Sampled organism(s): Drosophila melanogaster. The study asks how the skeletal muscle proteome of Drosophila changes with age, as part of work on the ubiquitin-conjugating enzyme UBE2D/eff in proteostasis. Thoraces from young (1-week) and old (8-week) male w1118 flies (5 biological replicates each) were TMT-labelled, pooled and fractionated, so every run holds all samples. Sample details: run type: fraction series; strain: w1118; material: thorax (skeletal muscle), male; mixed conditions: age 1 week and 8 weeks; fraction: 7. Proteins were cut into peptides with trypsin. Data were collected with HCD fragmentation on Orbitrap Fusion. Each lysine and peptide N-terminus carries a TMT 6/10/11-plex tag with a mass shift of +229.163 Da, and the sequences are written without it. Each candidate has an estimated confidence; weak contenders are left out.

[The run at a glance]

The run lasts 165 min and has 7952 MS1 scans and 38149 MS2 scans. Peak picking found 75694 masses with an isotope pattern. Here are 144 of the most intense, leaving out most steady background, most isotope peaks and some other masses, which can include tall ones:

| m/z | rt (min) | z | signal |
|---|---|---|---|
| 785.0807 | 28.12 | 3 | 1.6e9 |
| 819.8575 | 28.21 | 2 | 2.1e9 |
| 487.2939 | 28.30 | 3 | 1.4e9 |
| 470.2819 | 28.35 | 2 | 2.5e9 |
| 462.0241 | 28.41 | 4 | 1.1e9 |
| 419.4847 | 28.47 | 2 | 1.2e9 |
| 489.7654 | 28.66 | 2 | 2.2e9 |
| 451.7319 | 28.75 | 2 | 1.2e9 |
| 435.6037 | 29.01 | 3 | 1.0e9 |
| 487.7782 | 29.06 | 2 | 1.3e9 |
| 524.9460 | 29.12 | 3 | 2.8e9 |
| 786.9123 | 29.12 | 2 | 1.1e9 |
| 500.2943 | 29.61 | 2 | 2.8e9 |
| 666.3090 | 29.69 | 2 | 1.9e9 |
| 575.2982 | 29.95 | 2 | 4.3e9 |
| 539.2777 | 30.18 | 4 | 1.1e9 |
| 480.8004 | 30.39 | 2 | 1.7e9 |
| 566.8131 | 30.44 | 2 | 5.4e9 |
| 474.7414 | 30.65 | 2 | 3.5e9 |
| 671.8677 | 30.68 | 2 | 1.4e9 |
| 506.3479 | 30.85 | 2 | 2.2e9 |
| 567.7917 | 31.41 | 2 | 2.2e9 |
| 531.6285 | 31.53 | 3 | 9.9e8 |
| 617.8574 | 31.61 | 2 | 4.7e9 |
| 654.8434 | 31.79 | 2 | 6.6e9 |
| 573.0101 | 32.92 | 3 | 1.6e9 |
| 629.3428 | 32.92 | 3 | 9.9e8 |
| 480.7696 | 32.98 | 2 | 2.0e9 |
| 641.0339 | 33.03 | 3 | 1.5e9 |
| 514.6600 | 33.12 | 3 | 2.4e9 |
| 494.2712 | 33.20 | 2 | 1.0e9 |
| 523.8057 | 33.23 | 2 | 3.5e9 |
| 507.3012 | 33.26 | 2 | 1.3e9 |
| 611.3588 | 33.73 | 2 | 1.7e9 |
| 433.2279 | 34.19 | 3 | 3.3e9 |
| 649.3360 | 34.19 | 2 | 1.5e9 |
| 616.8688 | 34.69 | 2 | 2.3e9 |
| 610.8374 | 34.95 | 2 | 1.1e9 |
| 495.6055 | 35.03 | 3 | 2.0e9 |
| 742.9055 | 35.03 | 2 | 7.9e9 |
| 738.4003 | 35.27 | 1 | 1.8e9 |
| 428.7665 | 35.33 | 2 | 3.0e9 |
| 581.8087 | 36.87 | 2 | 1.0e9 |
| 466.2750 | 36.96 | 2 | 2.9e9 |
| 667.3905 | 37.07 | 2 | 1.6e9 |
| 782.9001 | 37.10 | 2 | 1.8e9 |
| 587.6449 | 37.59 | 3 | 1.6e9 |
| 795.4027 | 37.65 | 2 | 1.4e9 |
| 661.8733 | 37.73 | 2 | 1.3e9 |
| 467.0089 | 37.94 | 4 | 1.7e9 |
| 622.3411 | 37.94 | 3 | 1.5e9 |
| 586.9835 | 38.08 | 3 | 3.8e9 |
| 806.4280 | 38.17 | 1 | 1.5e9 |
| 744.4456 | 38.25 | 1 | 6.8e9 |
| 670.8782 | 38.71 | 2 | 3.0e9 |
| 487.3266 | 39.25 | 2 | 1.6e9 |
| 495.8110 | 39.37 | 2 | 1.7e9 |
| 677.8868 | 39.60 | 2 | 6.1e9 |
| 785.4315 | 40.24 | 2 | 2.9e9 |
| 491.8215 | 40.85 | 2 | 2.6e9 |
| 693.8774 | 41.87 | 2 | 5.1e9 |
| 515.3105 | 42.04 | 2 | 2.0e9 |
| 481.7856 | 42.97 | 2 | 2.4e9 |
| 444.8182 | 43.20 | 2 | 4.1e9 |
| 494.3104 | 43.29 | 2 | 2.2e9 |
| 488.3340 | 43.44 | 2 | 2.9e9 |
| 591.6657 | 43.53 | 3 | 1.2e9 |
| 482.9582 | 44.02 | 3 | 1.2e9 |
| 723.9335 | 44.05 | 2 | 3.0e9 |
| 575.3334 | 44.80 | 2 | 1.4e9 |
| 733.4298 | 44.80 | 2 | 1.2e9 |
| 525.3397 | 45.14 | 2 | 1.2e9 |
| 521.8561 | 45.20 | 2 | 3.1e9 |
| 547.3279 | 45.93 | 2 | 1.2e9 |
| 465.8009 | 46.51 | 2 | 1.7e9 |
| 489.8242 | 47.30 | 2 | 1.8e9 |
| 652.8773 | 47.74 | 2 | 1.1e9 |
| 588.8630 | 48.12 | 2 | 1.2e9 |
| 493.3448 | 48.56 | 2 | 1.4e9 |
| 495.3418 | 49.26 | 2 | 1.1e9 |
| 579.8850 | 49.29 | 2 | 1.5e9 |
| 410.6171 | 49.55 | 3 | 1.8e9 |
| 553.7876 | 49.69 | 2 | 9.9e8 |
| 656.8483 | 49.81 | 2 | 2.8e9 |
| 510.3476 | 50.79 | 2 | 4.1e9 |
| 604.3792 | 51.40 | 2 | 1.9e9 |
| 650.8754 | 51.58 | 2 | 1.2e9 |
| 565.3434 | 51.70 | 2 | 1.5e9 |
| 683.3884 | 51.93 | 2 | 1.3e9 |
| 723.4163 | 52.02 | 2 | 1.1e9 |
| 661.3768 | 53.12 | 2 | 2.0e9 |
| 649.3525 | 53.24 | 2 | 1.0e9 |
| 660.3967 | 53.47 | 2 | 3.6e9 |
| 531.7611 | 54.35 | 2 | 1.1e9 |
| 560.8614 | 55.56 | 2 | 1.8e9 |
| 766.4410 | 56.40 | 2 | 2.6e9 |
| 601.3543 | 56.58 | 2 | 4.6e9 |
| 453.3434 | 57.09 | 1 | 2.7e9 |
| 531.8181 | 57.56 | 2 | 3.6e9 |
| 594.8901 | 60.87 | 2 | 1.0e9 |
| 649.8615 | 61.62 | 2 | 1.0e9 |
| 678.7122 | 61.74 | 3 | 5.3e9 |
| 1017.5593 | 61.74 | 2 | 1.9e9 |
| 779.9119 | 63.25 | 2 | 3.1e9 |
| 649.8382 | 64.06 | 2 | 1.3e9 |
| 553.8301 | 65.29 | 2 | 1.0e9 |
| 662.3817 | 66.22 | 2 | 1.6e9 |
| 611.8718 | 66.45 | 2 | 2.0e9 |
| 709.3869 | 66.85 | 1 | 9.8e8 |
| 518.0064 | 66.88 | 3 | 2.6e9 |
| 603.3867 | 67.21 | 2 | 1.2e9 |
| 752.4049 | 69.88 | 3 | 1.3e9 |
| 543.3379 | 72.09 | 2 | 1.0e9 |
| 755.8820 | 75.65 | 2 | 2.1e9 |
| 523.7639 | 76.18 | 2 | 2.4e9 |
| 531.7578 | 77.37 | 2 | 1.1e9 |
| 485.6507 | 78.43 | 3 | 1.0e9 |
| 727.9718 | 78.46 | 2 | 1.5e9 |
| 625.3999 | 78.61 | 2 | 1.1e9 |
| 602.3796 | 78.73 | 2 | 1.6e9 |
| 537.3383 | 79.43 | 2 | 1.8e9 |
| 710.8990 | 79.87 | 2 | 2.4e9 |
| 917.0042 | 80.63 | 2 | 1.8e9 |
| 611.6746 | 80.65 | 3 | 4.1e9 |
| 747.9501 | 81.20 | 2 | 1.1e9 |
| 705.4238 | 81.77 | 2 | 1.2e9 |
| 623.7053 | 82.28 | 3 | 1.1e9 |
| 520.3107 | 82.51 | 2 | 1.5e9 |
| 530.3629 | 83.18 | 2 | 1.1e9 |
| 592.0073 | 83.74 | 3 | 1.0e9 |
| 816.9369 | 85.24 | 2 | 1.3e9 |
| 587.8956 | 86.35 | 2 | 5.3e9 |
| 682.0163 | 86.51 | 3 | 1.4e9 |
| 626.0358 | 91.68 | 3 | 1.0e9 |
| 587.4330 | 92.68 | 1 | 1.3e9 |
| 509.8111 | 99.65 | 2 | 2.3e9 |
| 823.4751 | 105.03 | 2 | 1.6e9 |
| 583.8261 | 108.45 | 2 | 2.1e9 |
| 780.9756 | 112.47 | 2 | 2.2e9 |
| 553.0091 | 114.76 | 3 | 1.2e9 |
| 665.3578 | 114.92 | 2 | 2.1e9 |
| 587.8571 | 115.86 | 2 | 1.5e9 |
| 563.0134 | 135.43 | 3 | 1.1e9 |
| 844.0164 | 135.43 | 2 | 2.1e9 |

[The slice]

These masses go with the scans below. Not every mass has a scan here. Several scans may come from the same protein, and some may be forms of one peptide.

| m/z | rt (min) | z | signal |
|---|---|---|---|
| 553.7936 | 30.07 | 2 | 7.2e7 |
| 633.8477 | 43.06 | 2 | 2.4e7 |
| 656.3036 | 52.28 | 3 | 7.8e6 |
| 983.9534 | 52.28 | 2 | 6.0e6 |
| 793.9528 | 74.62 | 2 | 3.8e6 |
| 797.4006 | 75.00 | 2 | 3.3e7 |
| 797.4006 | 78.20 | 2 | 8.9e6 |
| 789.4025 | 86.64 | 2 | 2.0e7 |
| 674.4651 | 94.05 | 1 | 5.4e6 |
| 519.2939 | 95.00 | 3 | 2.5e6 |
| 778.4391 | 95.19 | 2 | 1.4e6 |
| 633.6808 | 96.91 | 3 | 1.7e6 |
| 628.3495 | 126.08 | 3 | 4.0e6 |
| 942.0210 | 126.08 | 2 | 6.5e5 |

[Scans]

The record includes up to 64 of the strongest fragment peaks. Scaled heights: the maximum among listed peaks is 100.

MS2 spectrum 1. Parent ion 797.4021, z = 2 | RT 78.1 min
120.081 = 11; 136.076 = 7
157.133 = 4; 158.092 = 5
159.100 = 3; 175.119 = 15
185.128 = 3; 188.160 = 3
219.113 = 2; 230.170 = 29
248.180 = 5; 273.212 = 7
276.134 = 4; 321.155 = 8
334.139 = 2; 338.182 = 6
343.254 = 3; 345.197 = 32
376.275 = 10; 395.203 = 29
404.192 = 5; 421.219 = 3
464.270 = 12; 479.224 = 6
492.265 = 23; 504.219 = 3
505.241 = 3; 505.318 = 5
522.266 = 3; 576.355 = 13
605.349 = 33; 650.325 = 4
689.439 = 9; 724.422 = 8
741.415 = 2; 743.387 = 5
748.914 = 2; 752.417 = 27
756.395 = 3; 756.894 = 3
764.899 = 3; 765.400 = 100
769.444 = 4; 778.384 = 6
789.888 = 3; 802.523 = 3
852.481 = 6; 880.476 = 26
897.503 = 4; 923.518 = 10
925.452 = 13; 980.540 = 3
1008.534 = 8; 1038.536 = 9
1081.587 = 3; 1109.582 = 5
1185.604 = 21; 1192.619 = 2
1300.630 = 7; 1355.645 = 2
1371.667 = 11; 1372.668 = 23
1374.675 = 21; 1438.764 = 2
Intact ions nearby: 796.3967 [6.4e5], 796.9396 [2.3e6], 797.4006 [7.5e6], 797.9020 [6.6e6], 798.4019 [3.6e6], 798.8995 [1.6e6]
Annotation: 175.119 [y1], 338.182 [y2], 345.197 [b1], 492.265 [b2], 605.349 [b3], 752.417 [b4], 880.476 [b5], 1008.534 [b6], 1109.582 [b7], 158.092 [y1-NH3], 321.155 [y2-NH3], 421.219 [y3-CH4SO], 522.266 [y4-CH4SO], 650.325 [y5-CH4SO], 778.384 [y6-CH4SO], 925.452 [y7-CH4SO], 1038.536 [y8-CH4SO], 1185.604 [y9-CH4SO], 1192.619 [b8-CH4SO], 464.270 [a2], 724.422 [a4], 852.481 [a5], 980.540 [a6], 1081.587 [a7], 765.400 [precursor-CH4SO++], 404.192 [internal FQQ], 505.241 [internal FQQT], 120.081 [Imm-F], 136.076 [Imm-Y], 230.170 [intact tag]
Ranked matches:
1. DFLFQQTM(ox)YR, 99%

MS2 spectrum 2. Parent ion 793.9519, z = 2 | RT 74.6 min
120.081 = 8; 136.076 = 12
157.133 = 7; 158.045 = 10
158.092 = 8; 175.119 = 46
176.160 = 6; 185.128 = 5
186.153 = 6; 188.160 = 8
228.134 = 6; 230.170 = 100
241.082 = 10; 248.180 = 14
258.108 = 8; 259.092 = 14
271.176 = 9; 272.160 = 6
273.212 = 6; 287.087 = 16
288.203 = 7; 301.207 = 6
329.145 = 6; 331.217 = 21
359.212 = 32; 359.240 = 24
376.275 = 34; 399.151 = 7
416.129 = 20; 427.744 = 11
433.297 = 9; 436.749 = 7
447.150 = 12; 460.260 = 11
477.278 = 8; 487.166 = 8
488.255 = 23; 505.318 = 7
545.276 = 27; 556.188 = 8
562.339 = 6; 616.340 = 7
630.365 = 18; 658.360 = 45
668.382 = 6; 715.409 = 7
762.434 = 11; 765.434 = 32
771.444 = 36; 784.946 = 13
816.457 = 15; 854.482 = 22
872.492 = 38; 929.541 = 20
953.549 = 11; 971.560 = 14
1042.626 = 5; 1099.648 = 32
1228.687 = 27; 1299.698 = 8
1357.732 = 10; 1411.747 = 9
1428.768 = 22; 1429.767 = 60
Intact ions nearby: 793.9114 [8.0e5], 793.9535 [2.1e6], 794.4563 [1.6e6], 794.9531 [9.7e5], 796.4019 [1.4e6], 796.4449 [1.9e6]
Annotation: 175.119 [y1], 288.203 [y2], 359.240 [y3], 616.340 [y5], 715.409 [y6], 816.457 [y7], 929.541 [y8], 1042.626 [y9], 1099.648 [y10], 1228.687 [y11], 359.212 [b1], 488.255 [b2], 545.276 [b3], 658.360 [b4], 771.444 [b5], 872.492 [b6], 971.560 [b7], 1299.698 [b10], 158.092 [y1-NH3], 271.176 [y2-NH3], 854.482 [b6-H2O], 953.549 [b7-H2O], 331.217 [a1], 460.260 [a2], 630.365 [a4], 784.946 [precursor-H2O++], 157.133 [internal AI-CO], 185.128 [internal AI], 228.134 [internal VQ], 258.108 [internal QE], 329.145 [internal QEA], 230.170 [intact tag]
Ranked matches:
1. EEGILTVQEAIR, 99%

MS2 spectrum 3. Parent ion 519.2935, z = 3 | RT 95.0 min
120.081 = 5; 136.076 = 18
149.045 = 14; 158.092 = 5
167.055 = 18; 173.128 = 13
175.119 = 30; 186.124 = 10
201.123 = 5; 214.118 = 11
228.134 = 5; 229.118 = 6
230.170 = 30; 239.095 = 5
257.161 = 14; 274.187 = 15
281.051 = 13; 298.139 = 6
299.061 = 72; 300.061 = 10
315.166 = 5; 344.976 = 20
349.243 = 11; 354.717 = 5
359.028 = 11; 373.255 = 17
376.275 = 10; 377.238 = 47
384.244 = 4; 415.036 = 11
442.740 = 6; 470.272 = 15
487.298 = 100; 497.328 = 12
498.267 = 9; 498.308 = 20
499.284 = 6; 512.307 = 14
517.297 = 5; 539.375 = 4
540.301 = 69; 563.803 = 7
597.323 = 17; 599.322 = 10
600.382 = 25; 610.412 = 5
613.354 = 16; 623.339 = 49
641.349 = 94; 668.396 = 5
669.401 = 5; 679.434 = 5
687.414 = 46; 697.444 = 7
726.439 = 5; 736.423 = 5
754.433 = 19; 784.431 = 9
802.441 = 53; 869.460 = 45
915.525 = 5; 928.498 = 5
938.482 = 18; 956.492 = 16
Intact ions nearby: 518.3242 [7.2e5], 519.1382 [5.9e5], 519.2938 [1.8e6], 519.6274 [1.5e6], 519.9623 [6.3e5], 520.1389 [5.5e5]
Annotation: 175.119 [y1], 274.187 [y2], 373.255 [y3], 487.298 [y4], 600.382 [y5], 687.414 [y6], 802.441 [y7], 915.525 [y8], 377.238 [b1], 540.301 [b2], 641.349 [b3], 754.433 [b4], 869.460 [b5], 956.492 [b6], 158.092 [y1-NH3], 257.161 [y2-NH3], 470.272 [y4-NH3], 669.401 [y6-H2O], 784.431 [y7-H2O], 623.339 [b3-H2O], 736.423 [b4-H2O], 938.482 [b6-H2O], 349.243 [a1], 512.307 [a2], 613.354 [a3], 726.439 [a4], 928.498 [a6], 173.128 [internal SI-CO], 186.124 [internal NV-CO], 201.123 [internal SI], 214.118 [internal NV], 228.134 [internal IN], 229.118 [internal LD], 315.166 [internal SIN], 120.081 [Imm-F], 136.076 [Imm-Y], 230.170 [intact tag]
Ranked matches:
1. FYTLDSINVVR, 99%

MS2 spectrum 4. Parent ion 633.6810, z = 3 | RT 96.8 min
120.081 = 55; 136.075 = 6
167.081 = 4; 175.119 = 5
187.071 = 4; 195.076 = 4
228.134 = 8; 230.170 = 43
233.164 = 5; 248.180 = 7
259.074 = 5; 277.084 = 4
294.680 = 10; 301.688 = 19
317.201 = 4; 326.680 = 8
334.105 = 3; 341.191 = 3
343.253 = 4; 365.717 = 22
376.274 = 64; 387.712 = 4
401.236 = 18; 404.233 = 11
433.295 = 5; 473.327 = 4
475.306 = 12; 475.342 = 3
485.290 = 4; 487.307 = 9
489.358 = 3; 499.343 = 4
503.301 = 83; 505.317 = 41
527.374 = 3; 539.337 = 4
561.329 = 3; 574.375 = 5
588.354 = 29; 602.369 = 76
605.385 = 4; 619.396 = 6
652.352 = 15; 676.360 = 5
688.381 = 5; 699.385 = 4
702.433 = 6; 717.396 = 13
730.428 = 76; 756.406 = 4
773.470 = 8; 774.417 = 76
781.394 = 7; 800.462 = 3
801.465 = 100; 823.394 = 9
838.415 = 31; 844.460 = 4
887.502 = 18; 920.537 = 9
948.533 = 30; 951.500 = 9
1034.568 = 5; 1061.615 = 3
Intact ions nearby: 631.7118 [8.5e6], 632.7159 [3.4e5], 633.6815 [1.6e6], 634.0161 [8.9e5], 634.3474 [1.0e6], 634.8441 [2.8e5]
Annotation: 376.274 [y1], 505.317 [y2], 652.352 [y3], 326.680 [y3++], 781.394 [y4], 838.415 [y5], 951.500 [y6], 317.201 [b1], 404.233 [b2], 503.301 [b3], 602.369 [b4], 730.428 [b5], 801.465 [b6], 948.533 [b7], 1061.615 [b8], 487.307 [y2-H2O], 588.354 [y3-CH4SO], 294.680 [y3-CH4SO++], 717.396 [y4-CH4SO], 774.417 [y5-CH4SO], 887.502 [y6-CH4SO], 1034.568 [y7-CH4SO], 485.290 [b3-H2O], 475.306 [a3], 574.375 [a4], 702.433 [a5], 773.470 [a6], 920.537 [a7], 187.071 [internal GE], 228.134 [internal VQ], 259.074 [internal EM(ox)-H2O], 277.084 [internal EM(ox)], 334.105 [internal GEM(ox)], 120.081 [Imm-F], 230.170 [intact tag]
Ranked matches:
1. SSVVQAFLGEM(ox)EK, 99%

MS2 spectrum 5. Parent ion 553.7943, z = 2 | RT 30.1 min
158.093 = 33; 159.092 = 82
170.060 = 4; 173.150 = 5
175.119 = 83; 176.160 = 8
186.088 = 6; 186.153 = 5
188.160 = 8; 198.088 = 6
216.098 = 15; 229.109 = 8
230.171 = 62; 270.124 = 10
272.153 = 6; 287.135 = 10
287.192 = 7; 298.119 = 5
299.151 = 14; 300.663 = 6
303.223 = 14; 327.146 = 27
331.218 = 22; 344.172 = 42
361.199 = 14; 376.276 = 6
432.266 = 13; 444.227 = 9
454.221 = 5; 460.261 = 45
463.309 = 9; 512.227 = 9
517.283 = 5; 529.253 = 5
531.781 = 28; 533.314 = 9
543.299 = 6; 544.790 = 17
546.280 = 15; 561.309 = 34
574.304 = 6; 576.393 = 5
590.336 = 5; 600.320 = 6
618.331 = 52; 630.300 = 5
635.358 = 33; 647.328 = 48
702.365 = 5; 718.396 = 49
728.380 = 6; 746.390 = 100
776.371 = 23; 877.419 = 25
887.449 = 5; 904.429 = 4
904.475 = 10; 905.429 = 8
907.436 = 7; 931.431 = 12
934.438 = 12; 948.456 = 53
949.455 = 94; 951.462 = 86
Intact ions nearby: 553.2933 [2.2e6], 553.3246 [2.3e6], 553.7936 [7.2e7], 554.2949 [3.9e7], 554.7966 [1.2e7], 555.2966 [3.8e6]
Annotation: 175.119 [y1], 361.199 [y2], 546.280 [y4], 647.328 [y5], 776.371 [y6], 331.218 [b1], 460.261 [b2], 561.309 [b3], 618.331 [b4], 746.390 [b5], 158.093 [y1-NH3], 344.172 [y2-NH3], 529.253 [y4-NH3], 630.300 [y5-NH3], 543.299 [b3-H2O], 600.320 [b4-H2O], 728.380 [b5-H2O], 303.223 [a1], 432.266 [a2], 533.314 [a3], 590.336 [a4], 718.396 [a5], 544.790 [precursor-H2O++], 186.088 [internal GQ], 287.135 [internal TGQ], 159.092 [Imm-W], 230.171 [intact tag]
Ranked matches:
1. TETGQWR, 99%

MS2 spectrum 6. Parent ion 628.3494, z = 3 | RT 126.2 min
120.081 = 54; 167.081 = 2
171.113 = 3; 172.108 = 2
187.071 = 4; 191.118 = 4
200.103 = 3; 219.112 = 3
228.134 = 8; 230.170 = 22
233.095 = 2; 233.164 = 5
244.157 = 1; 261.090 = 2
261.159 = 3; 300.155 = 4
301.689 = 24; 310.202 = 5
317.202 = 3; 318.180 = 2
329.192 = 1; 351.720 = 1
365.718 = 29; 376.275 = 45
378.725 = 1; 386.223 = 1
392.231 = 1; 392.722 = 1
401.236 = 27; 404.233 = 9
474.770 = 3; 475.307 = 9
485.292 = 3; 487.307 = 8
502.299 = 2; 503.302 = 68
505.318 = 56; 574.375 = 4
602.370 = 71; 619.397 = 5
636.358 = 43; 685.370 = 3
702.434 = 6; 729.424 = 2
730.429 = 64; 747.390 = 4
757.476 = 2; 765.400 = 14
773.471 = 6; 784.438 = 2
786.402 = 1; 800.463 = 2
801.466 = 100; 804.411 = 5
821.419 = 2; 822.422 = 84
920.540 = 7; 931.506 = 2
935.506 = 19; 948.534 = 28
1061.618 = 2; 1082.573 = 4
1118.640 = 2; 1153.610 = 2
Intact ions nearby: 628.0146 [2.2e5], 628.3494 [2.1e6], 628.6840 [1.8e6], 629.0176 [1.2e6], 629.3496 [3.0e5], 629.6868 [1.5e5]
Compared with scan 4, this peptide measures about 15.99 Da lighter. The peaks in common include scan 4's b3, b4, b5, b6, b7, b8, y1 and y2. Moved by the same mass: that scan's y3 to 636.358, y4 to 765.400, y5 to 822.422, y6 to 935.506.
Annotation: 376.275 [y1], 505.318 [y2], 636.358 [y3], 765.400 [y4], 822.422 [y5], 935.506 [y6], 1082.573 [y7], 1153.610 [y8], 317.202 [b1], 404.233 [b2], 503.302 [b3], 602.370 [b4], 730.429 [b5], 801.466 [b6], 948.534 [b7], 1061.618 [b8], 1118.640 [b9], 487.307 [y2-H2O], 244.157 [y2-H2O++], 747.390 [y4-H2O], 804.411 [y5-H2O], 386.223 [b2-H2O], 485.292 [b3-H2O], 784.438 [b6-NH3], 931.506 [b7-NH3], 475.307 [a3], 574.375 [a4], 702.434 [a5], 773.471 [a6], 920.540 [a7], 171.113 [internal LG], 172.108 [internal QA-CO], 187.071 [internal GE], 191.118 [internal AF-CO], 200.103 [internal QA], 219.112 [internal AF], 228.134 [internal VQ], 233.095 [internal EM-CO], 233.164 [internal FL-CO], 261.090 [internal EM], 261.159 [internal FL], 300.155 [internal LGE], 318.180 [internal FLG], 120.081 [Imm-F], 230.170 [intact tag]
Ranked matches:
1. SSVVQAFLGEMEK, 99%

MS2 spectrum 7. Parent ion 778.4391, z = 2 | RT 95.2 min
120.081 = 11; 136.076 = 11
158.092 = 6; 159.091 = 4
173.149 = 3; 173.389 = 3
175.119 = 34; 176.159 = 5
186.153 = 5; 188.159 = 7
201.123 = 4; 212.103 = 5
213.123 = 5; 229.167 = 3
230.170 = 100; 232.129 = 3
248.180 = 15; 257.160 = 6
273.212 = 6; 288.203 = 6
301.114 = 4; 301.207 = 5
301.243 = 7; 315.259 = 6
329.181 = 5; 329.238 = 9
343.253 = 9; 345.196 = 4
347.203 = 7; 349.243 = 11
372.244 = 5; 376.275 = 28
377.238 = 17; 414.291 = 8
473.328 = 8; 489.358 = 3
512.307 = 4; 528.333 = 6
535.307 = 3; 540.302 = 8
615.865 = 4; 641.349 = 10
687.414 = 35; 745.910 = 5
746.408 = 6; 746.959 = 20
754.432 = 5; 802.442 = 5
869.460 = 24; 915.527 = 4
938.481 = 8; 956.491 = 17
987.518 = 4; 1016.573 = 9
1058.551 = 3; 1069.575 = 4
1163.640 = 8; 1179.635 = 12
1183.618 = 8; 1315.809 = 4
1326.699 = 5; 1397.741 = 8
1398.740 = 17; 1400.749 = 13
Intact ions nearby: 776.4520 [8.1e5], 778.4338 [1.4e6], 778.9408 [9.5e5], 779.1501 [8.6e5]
The same neutral mass as scan 3, in a different charge state and at about the same time. The peaks in common include scan 3's b3, b4, b5, b6, y1, y6, y7 and y8.
Annotation: 175.119 [y1], 687.414 [y6], 802.442 [y7], 915.527 [y8], 1016.573 [y9], 1179.635 [y10], 377.238 [b1], 540.302 [b2], 641.349 [b3], 754.432 [b4], 869.460 [b5], 956.491 [b6], 1069.575 [b7], 1183.618 [b8], 158.092 [y1-NH3], 257.160 [y2-NH3], 938.481 [b6-H2O], 349.243 [a1], 512.307 [a2], 120.081 [Imm-F], 136.076 [Imm-Y], 230.170 [intact tag]
Ranked matches:
1. FYTLDSINVVR, 99%

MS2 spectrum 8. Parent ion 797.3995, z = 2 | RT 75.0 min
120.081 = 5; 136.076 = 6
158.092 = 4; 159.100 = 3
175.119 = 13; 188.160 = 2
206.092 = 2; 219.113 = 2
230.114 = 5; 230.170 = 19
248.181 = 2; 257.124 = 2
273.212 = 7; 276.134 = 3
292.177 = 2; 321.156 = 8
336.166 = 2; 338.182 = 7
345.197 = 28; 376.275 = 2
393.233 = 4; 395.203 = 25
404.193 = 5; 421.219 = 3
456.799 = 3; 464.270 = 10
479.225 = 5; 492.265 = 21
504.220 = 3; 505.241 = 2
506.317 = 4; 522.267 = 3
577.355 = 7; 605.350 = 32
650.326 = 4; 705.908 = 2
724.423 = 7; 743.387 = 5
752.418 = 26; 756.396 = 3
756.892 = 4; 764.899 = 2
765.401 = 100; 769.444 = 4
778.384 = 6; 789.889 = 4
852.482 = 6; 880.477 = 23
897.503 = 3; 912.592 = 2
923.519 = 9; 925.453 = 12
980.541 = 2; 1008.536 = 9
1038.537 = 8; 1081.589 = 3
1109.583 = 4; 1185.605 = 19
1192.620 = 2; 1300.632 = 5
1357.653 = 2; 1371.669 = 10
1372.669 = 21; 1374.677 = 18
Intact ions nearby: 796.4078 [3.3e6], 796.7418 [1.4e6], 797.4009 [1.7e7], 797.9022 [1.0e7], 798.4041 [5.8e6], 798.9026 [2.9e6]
The same precursor as scan 1, but 3 min earlier. Shared peaks include that scan's b2, b3, b4, b5, b6, b7, y1 and y2.
Annotation: 175.119 [y1], 338.182 [y2], 345.197 [b1], 492.265 [b2], 605.350 [b3], 752.418 [b4], 880.477 [b5], 1008.536 [b6], 1109.583 [b7], 158.092 [y1-NH3], 321.156 [y2-NH3], 421.219 [y3-CH4SO], 522.267 [y4-CH4SO], 650.326 [y5-CH4SO], 778.384 [y6-CH4SO], 925.453 [y7-CH4SO], 1038.537 [y8-CH4SO], 1185.605 [y9-CH4SO], 1192.620 [b8-CH4SO], 464.270 [a2], 577.355 [a3], 724.423 [a4], 852.482 [a5], 980.541 [a6], 1081.589 [a7], 765.401 [precursor-CH4SO++], 404.193 [internal FQQ], 505.241 [internal FQQT], 120.081 [Imm-F], 136.076 [Imm-Y], 230.170 [intact tag]
Ranked matches:
1. DFLFQQTM(ox)YR, 99%

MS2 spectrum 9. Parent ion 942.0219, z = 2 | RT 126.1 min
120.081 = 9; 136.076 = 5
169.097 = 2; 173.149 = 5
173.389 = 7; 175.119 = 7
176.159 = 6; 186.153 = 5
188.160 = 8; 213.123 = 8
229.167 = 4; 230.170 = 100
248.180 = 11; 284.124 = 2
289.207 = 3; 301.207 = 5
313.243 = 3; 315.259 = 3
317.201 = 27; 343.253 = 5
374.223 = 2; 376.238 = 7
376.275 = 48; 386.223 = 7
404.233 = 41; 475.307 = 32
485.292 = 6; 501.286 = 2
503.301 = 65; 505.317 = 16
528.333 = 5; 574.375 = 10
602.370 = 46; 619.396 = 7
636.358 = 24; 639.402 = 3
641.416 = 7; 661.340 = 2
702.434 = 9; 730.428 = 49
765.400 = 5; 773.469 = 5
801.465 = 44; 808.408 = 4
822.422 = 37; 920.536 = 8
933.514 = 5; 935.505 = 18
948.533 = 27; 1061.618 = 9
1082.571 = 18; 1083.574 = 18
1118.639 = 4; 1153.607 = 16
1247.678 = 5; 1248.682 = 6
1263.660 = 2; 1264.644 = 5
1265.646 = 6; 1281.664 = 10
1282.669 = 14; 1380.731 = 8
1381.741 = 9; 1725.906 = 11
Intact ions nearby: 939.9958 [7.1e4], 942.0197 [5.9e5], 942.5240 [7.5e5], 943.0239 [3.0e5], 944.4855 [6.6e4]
Same neutral mass as scan 6, in a different charge state and at about the same time. Shared peaks include that scan's y1, y2, y3, y4, y5, y6, y7 and y8.
Annotation: 376.275 [y1], 505.317 [y2], 636.358 [y3], 765.400 [y4], 822.422 [y5], 935.505 [y6], 1082.571 [y7], 1153.607 [y8], 1281.664 [y9], 1380.731 [y10], 317.201 [b1], 404.233 [b2], 503.301 [b3], 602.370 [b4], 730.428 [b5], 801.465 [b6], 948.533 [b7], 1061.618 [b8], 1118.639 [b9], 1247.678 [b10], 1263.660 [y9-H2O], 1264.644 [y9-NH3], 386.223 [b2-H2O], 485.292 [b3-H2O], 289.207 [a1], 376.238 [a2], 475.307 [a3], 574.375 [a4], 702.434 [a5], 773.469 [a6], 920.536 [a7], 933.514 [precursor-NH3++], 120.081 [Imm-F], 230.170 [intact tag], 1083.574 [y7 M+1], 1248.682 [b10 M+1], 1265.646 [y9-NH3 M+1], 1282.669 [y9 M+1], 1381.741 [y10 M+1]
Ranked matches:
1. SSVVQAFLGEMEK, 99%

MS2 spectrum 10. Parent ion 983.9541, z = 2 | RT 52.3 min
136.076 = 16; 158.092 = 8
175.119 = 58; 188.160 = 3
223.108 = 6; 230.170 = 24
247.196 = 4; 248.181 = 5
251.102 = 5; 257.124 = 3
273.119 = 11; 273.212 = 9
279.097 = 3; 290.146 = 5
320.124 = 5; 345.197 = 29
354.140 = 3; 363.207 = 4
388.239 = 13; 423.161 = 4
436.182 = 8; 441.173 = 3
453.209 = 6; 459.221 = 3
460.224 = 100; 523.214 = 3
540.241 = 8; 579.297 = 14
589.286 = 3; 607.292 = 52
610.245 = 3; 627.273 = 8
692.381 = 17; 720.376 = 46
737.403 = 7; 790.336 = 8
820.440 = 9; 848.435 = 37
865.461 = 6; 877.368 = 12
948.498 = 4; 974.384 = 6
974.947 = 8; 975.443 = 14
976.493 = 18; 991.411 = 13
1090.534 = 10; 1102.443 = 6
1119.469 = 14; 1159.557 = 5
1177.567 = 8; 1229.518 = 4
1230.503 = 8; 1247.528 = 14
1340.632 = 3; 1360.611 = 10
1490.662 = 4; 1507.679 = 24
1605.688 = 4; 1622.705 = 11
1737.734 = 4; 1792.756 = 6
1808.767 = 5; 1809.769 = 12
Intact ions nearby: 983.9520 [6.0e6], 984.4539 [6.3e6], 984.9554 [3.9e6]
Annotation: 175.119 [y1], 290.146 [y2], 453.209 [y3], 540.241 [y4], 627.273 [y5], 790.336 [y6], 877.368 [y7], 991.411 [y8], 1119.469 [y9], 1247.528 [y10], 1360.611 [y11], 1507.679 [y12], 1622.705 [y13], 345.197 [b1], 460.224 [b2], 607.292 [b3], 720.376 [b4], 848.435 [b5], 976.493 [b6], 1090.534 [b7], 1177.567 [b8], 1340.632 [b9], 158.092 [y1-NH3], 273.119 [y2-NH3], 436.182 [y3-NH3], 523.214 [y4-NH3], 610.245 [y5-NH3], 974.384 [y8-NH3], 1102.443 [y9-NH3], 1229.518 [y10-H2O], 1230.503 [y10-NH3], 1490.662 [y12-NH3], 1605.688 [y13-NH3], 589.286 [b3-H2O], 1159.557 [b8-H2O], 579.297 [a3], 692.381 [a4], 820.440 [a5], 948.498 [a6], 974.947 [precursor-H2O++], 975.443 [precursor-NH3++], 223.108 [internal SY-CO], 251.102 [internal SY], 257.124 [internal QQ], 279.097 [internal YD], 136.076 [Imm-Y], 230.170 [intact tag]
Ranked matches:
1. DDFLQQNSYSSYDR, 99%

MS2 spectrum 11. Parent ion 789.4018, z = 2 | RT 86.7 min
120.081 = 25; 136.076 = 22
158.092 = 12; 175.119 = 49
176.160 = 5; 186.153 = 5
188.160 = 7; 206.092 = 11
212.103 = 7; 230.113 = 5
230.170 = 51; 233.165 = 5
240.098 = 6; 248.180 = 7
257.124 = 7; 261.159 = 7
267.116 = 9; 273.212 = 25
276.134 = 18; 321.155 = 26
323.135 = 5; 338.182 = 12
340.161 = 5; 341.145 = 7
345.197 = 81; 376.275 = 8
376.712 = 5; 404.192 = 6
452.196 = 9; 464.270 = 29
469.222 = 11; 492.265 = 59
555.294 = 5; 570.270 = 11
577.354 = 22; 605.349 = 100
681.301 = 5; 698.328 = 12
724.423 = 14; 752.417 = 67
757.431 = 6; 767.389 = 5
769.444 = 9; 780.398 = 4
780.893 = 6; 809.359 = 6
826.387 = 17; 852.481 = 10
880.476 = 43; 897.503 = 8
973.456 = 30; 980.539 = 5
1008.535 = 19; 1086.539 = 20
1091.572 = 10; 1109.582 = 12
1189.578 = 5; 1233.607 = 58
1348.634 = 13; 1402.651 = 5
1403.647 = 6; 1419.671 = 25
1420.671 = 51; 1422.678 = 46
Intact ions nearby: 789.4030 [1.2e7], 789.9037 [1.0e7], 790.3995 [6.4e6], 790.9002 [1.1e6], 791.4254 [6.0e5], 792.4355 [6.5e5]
Relative to scan 8, this peptide measures about 16.00 Da lighter. The peaks in common include that scan's b2, b3, b4, b5, b6, b7, y1 and y2.
Annotation: 175.119 [y1], 338.182 [y2], 469.222 [y3], 570.270 [y4], 698.328 [y5], 826.387 [y6], 973.456 [y7], 1086.539 [y8], 1233.607 [y9], 345.197 [b1], 492.265 [b2], 605.349 [b3], 752.417 [b4], 880.476 [b5], 1008.535 [b6], 1109.582 [b7], 158.092 [y1-NH3], 321.155 [y2-NH3], 452.196 [y3-NH3], 681.301 [y5-NH3], 809.359 [y6-NH3], 1091.572 [b7-H2O], 464.270 [a2], 577.354 [a3], 724.423 [a4], 852.481 [a5], 980.539 [a6], 780.398 [precursor-H2O++], 780.893 [precursor-NH3++], 212.103 [internal QT-H2O], 230.113 [internal QT], 233.165 [internal FL-CO], 257.124 [internal QQ], 261.159 [internal FL], 276.134 [internal FQ], 404.192 [internal FQQ], 120.081 [Imm-F], 136.076 [Imm-Y], 230.170 [intact tag]
Ranked matches:
1. DFLFQQTMYR, 99%

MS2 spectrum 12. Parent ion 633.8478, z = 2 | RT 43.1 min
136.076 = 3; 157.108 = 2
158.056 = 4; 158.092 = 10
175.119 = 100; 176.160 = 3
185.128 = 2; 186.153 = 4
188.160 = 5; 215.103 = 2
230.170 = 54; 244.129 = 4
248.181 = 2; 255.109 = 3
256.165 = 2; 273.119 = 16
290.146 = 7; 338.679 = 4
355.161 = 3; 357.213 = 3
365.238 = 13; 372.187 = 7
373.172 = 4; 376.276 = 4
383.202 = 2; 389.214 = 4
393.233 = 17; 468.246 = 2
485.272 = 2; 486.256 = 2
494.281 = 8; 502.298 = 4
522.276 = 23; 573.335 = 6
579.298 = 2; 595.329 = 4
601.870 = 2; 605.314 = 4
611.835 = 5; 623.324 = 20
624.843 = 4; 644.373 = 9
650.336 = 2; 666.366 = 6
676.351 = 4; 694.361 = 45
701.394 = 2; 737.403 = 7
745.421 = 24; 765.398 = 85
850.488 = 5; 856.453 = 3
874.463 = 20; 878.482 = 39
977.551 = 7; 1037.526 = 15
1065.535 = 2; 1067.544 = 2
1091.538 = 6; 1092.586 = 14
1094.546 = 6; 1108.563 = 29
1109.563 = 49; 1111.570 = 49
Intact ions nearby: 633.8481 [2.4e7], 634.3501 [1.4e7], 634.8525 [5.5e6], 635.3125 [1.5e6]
Annotation: 175.119 [y1], 290.146 [y2], 389.214 [y3], 502.298 [y4], 573.335 [y5], 644.373 [y6], 745.421 [y7], 874.463 [y8], 393.233 [b1], 522.276 [b2], 623.324 [b3], 694.361 [b4], 765.398 [b5], 878.482 [b6], 977.551 [b7], 1092.586 [b8], 157.108 [y1-H2O], 158.092 [y1-NH3], 273.119 [y2-NH3], 372.187 [y3-NH3], 485.272 [y4-NH3], 856.453 [y8-H2O], 605.314 [b3-H2O], 676.351 [b4-H2O], 365.238 [a1], 494.281 [a2], 595.329 [a3], 666.366 [a4], 737.403 [a5], 850.488 [a6], 624.843 [precursor-H2O++], 185.128 [internal AL], 215.103 [internal VD], 244.129 [internal TAA], 256.165 [internal AAL], 357.213 [internal TAAL], 373.172 [internal ETAA], 136.076 [Imm-Y], 230.170 [intact tag]
Ranked matches:
1. YETAALVDR, 99%

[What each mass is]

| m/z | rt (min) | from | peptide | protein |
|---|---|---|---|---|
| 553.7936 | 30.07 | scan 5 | TETGQWR | Glts |
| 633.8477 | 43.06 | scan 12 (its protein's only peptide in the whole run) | YETAALVDR | Hil (rests on one peptide) |
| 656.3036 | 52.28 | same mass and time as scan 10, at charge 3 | DDFLQQNSYSSYDR | Vha68-2 |
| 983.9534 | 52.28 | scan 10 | DDFLQQNSYSSYDR | Vha68-2 |
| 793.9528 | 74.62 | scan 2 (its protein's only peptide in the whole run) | EEGILTVQEAIR | GH17980p (Q9VGF1) (rests on one peptide) |
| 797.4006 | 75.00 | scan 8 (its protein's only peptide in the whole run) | DFLFQQTM(ox)YR | Glo1 (rests on one peptide) |
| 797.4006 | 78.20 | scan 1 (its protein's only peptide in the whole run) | DFLFQQTM(ox)YR | Glo1 (rests on one peptide) |
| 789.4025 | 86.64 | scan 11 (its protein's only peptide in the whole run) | DFLFQQTMYR | Glo1 (rests on one peptide) |
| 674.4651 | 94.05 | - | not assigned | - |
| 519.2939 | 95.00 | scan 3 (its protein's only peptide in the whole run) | FYTLDSINVVR | PIG-L (rests on one peptide) |
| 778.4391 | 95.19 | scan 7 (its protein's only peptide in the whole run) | FYTLDSINVVR | PIG-L (rests on one peptide) |
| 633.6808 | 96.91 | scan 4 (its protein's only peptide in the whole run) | SSVVQAFLGEM(ox)EK | MRP (rests on one peptide) |
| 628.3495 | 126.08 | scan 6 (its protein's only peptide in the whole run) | SSVVQAFLGEMEK | MRP (rests on one peptide) |
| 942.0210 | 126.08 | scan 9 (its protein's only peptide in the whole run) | SSVVQAFLGEMEK | MRP (rests on one peptide) |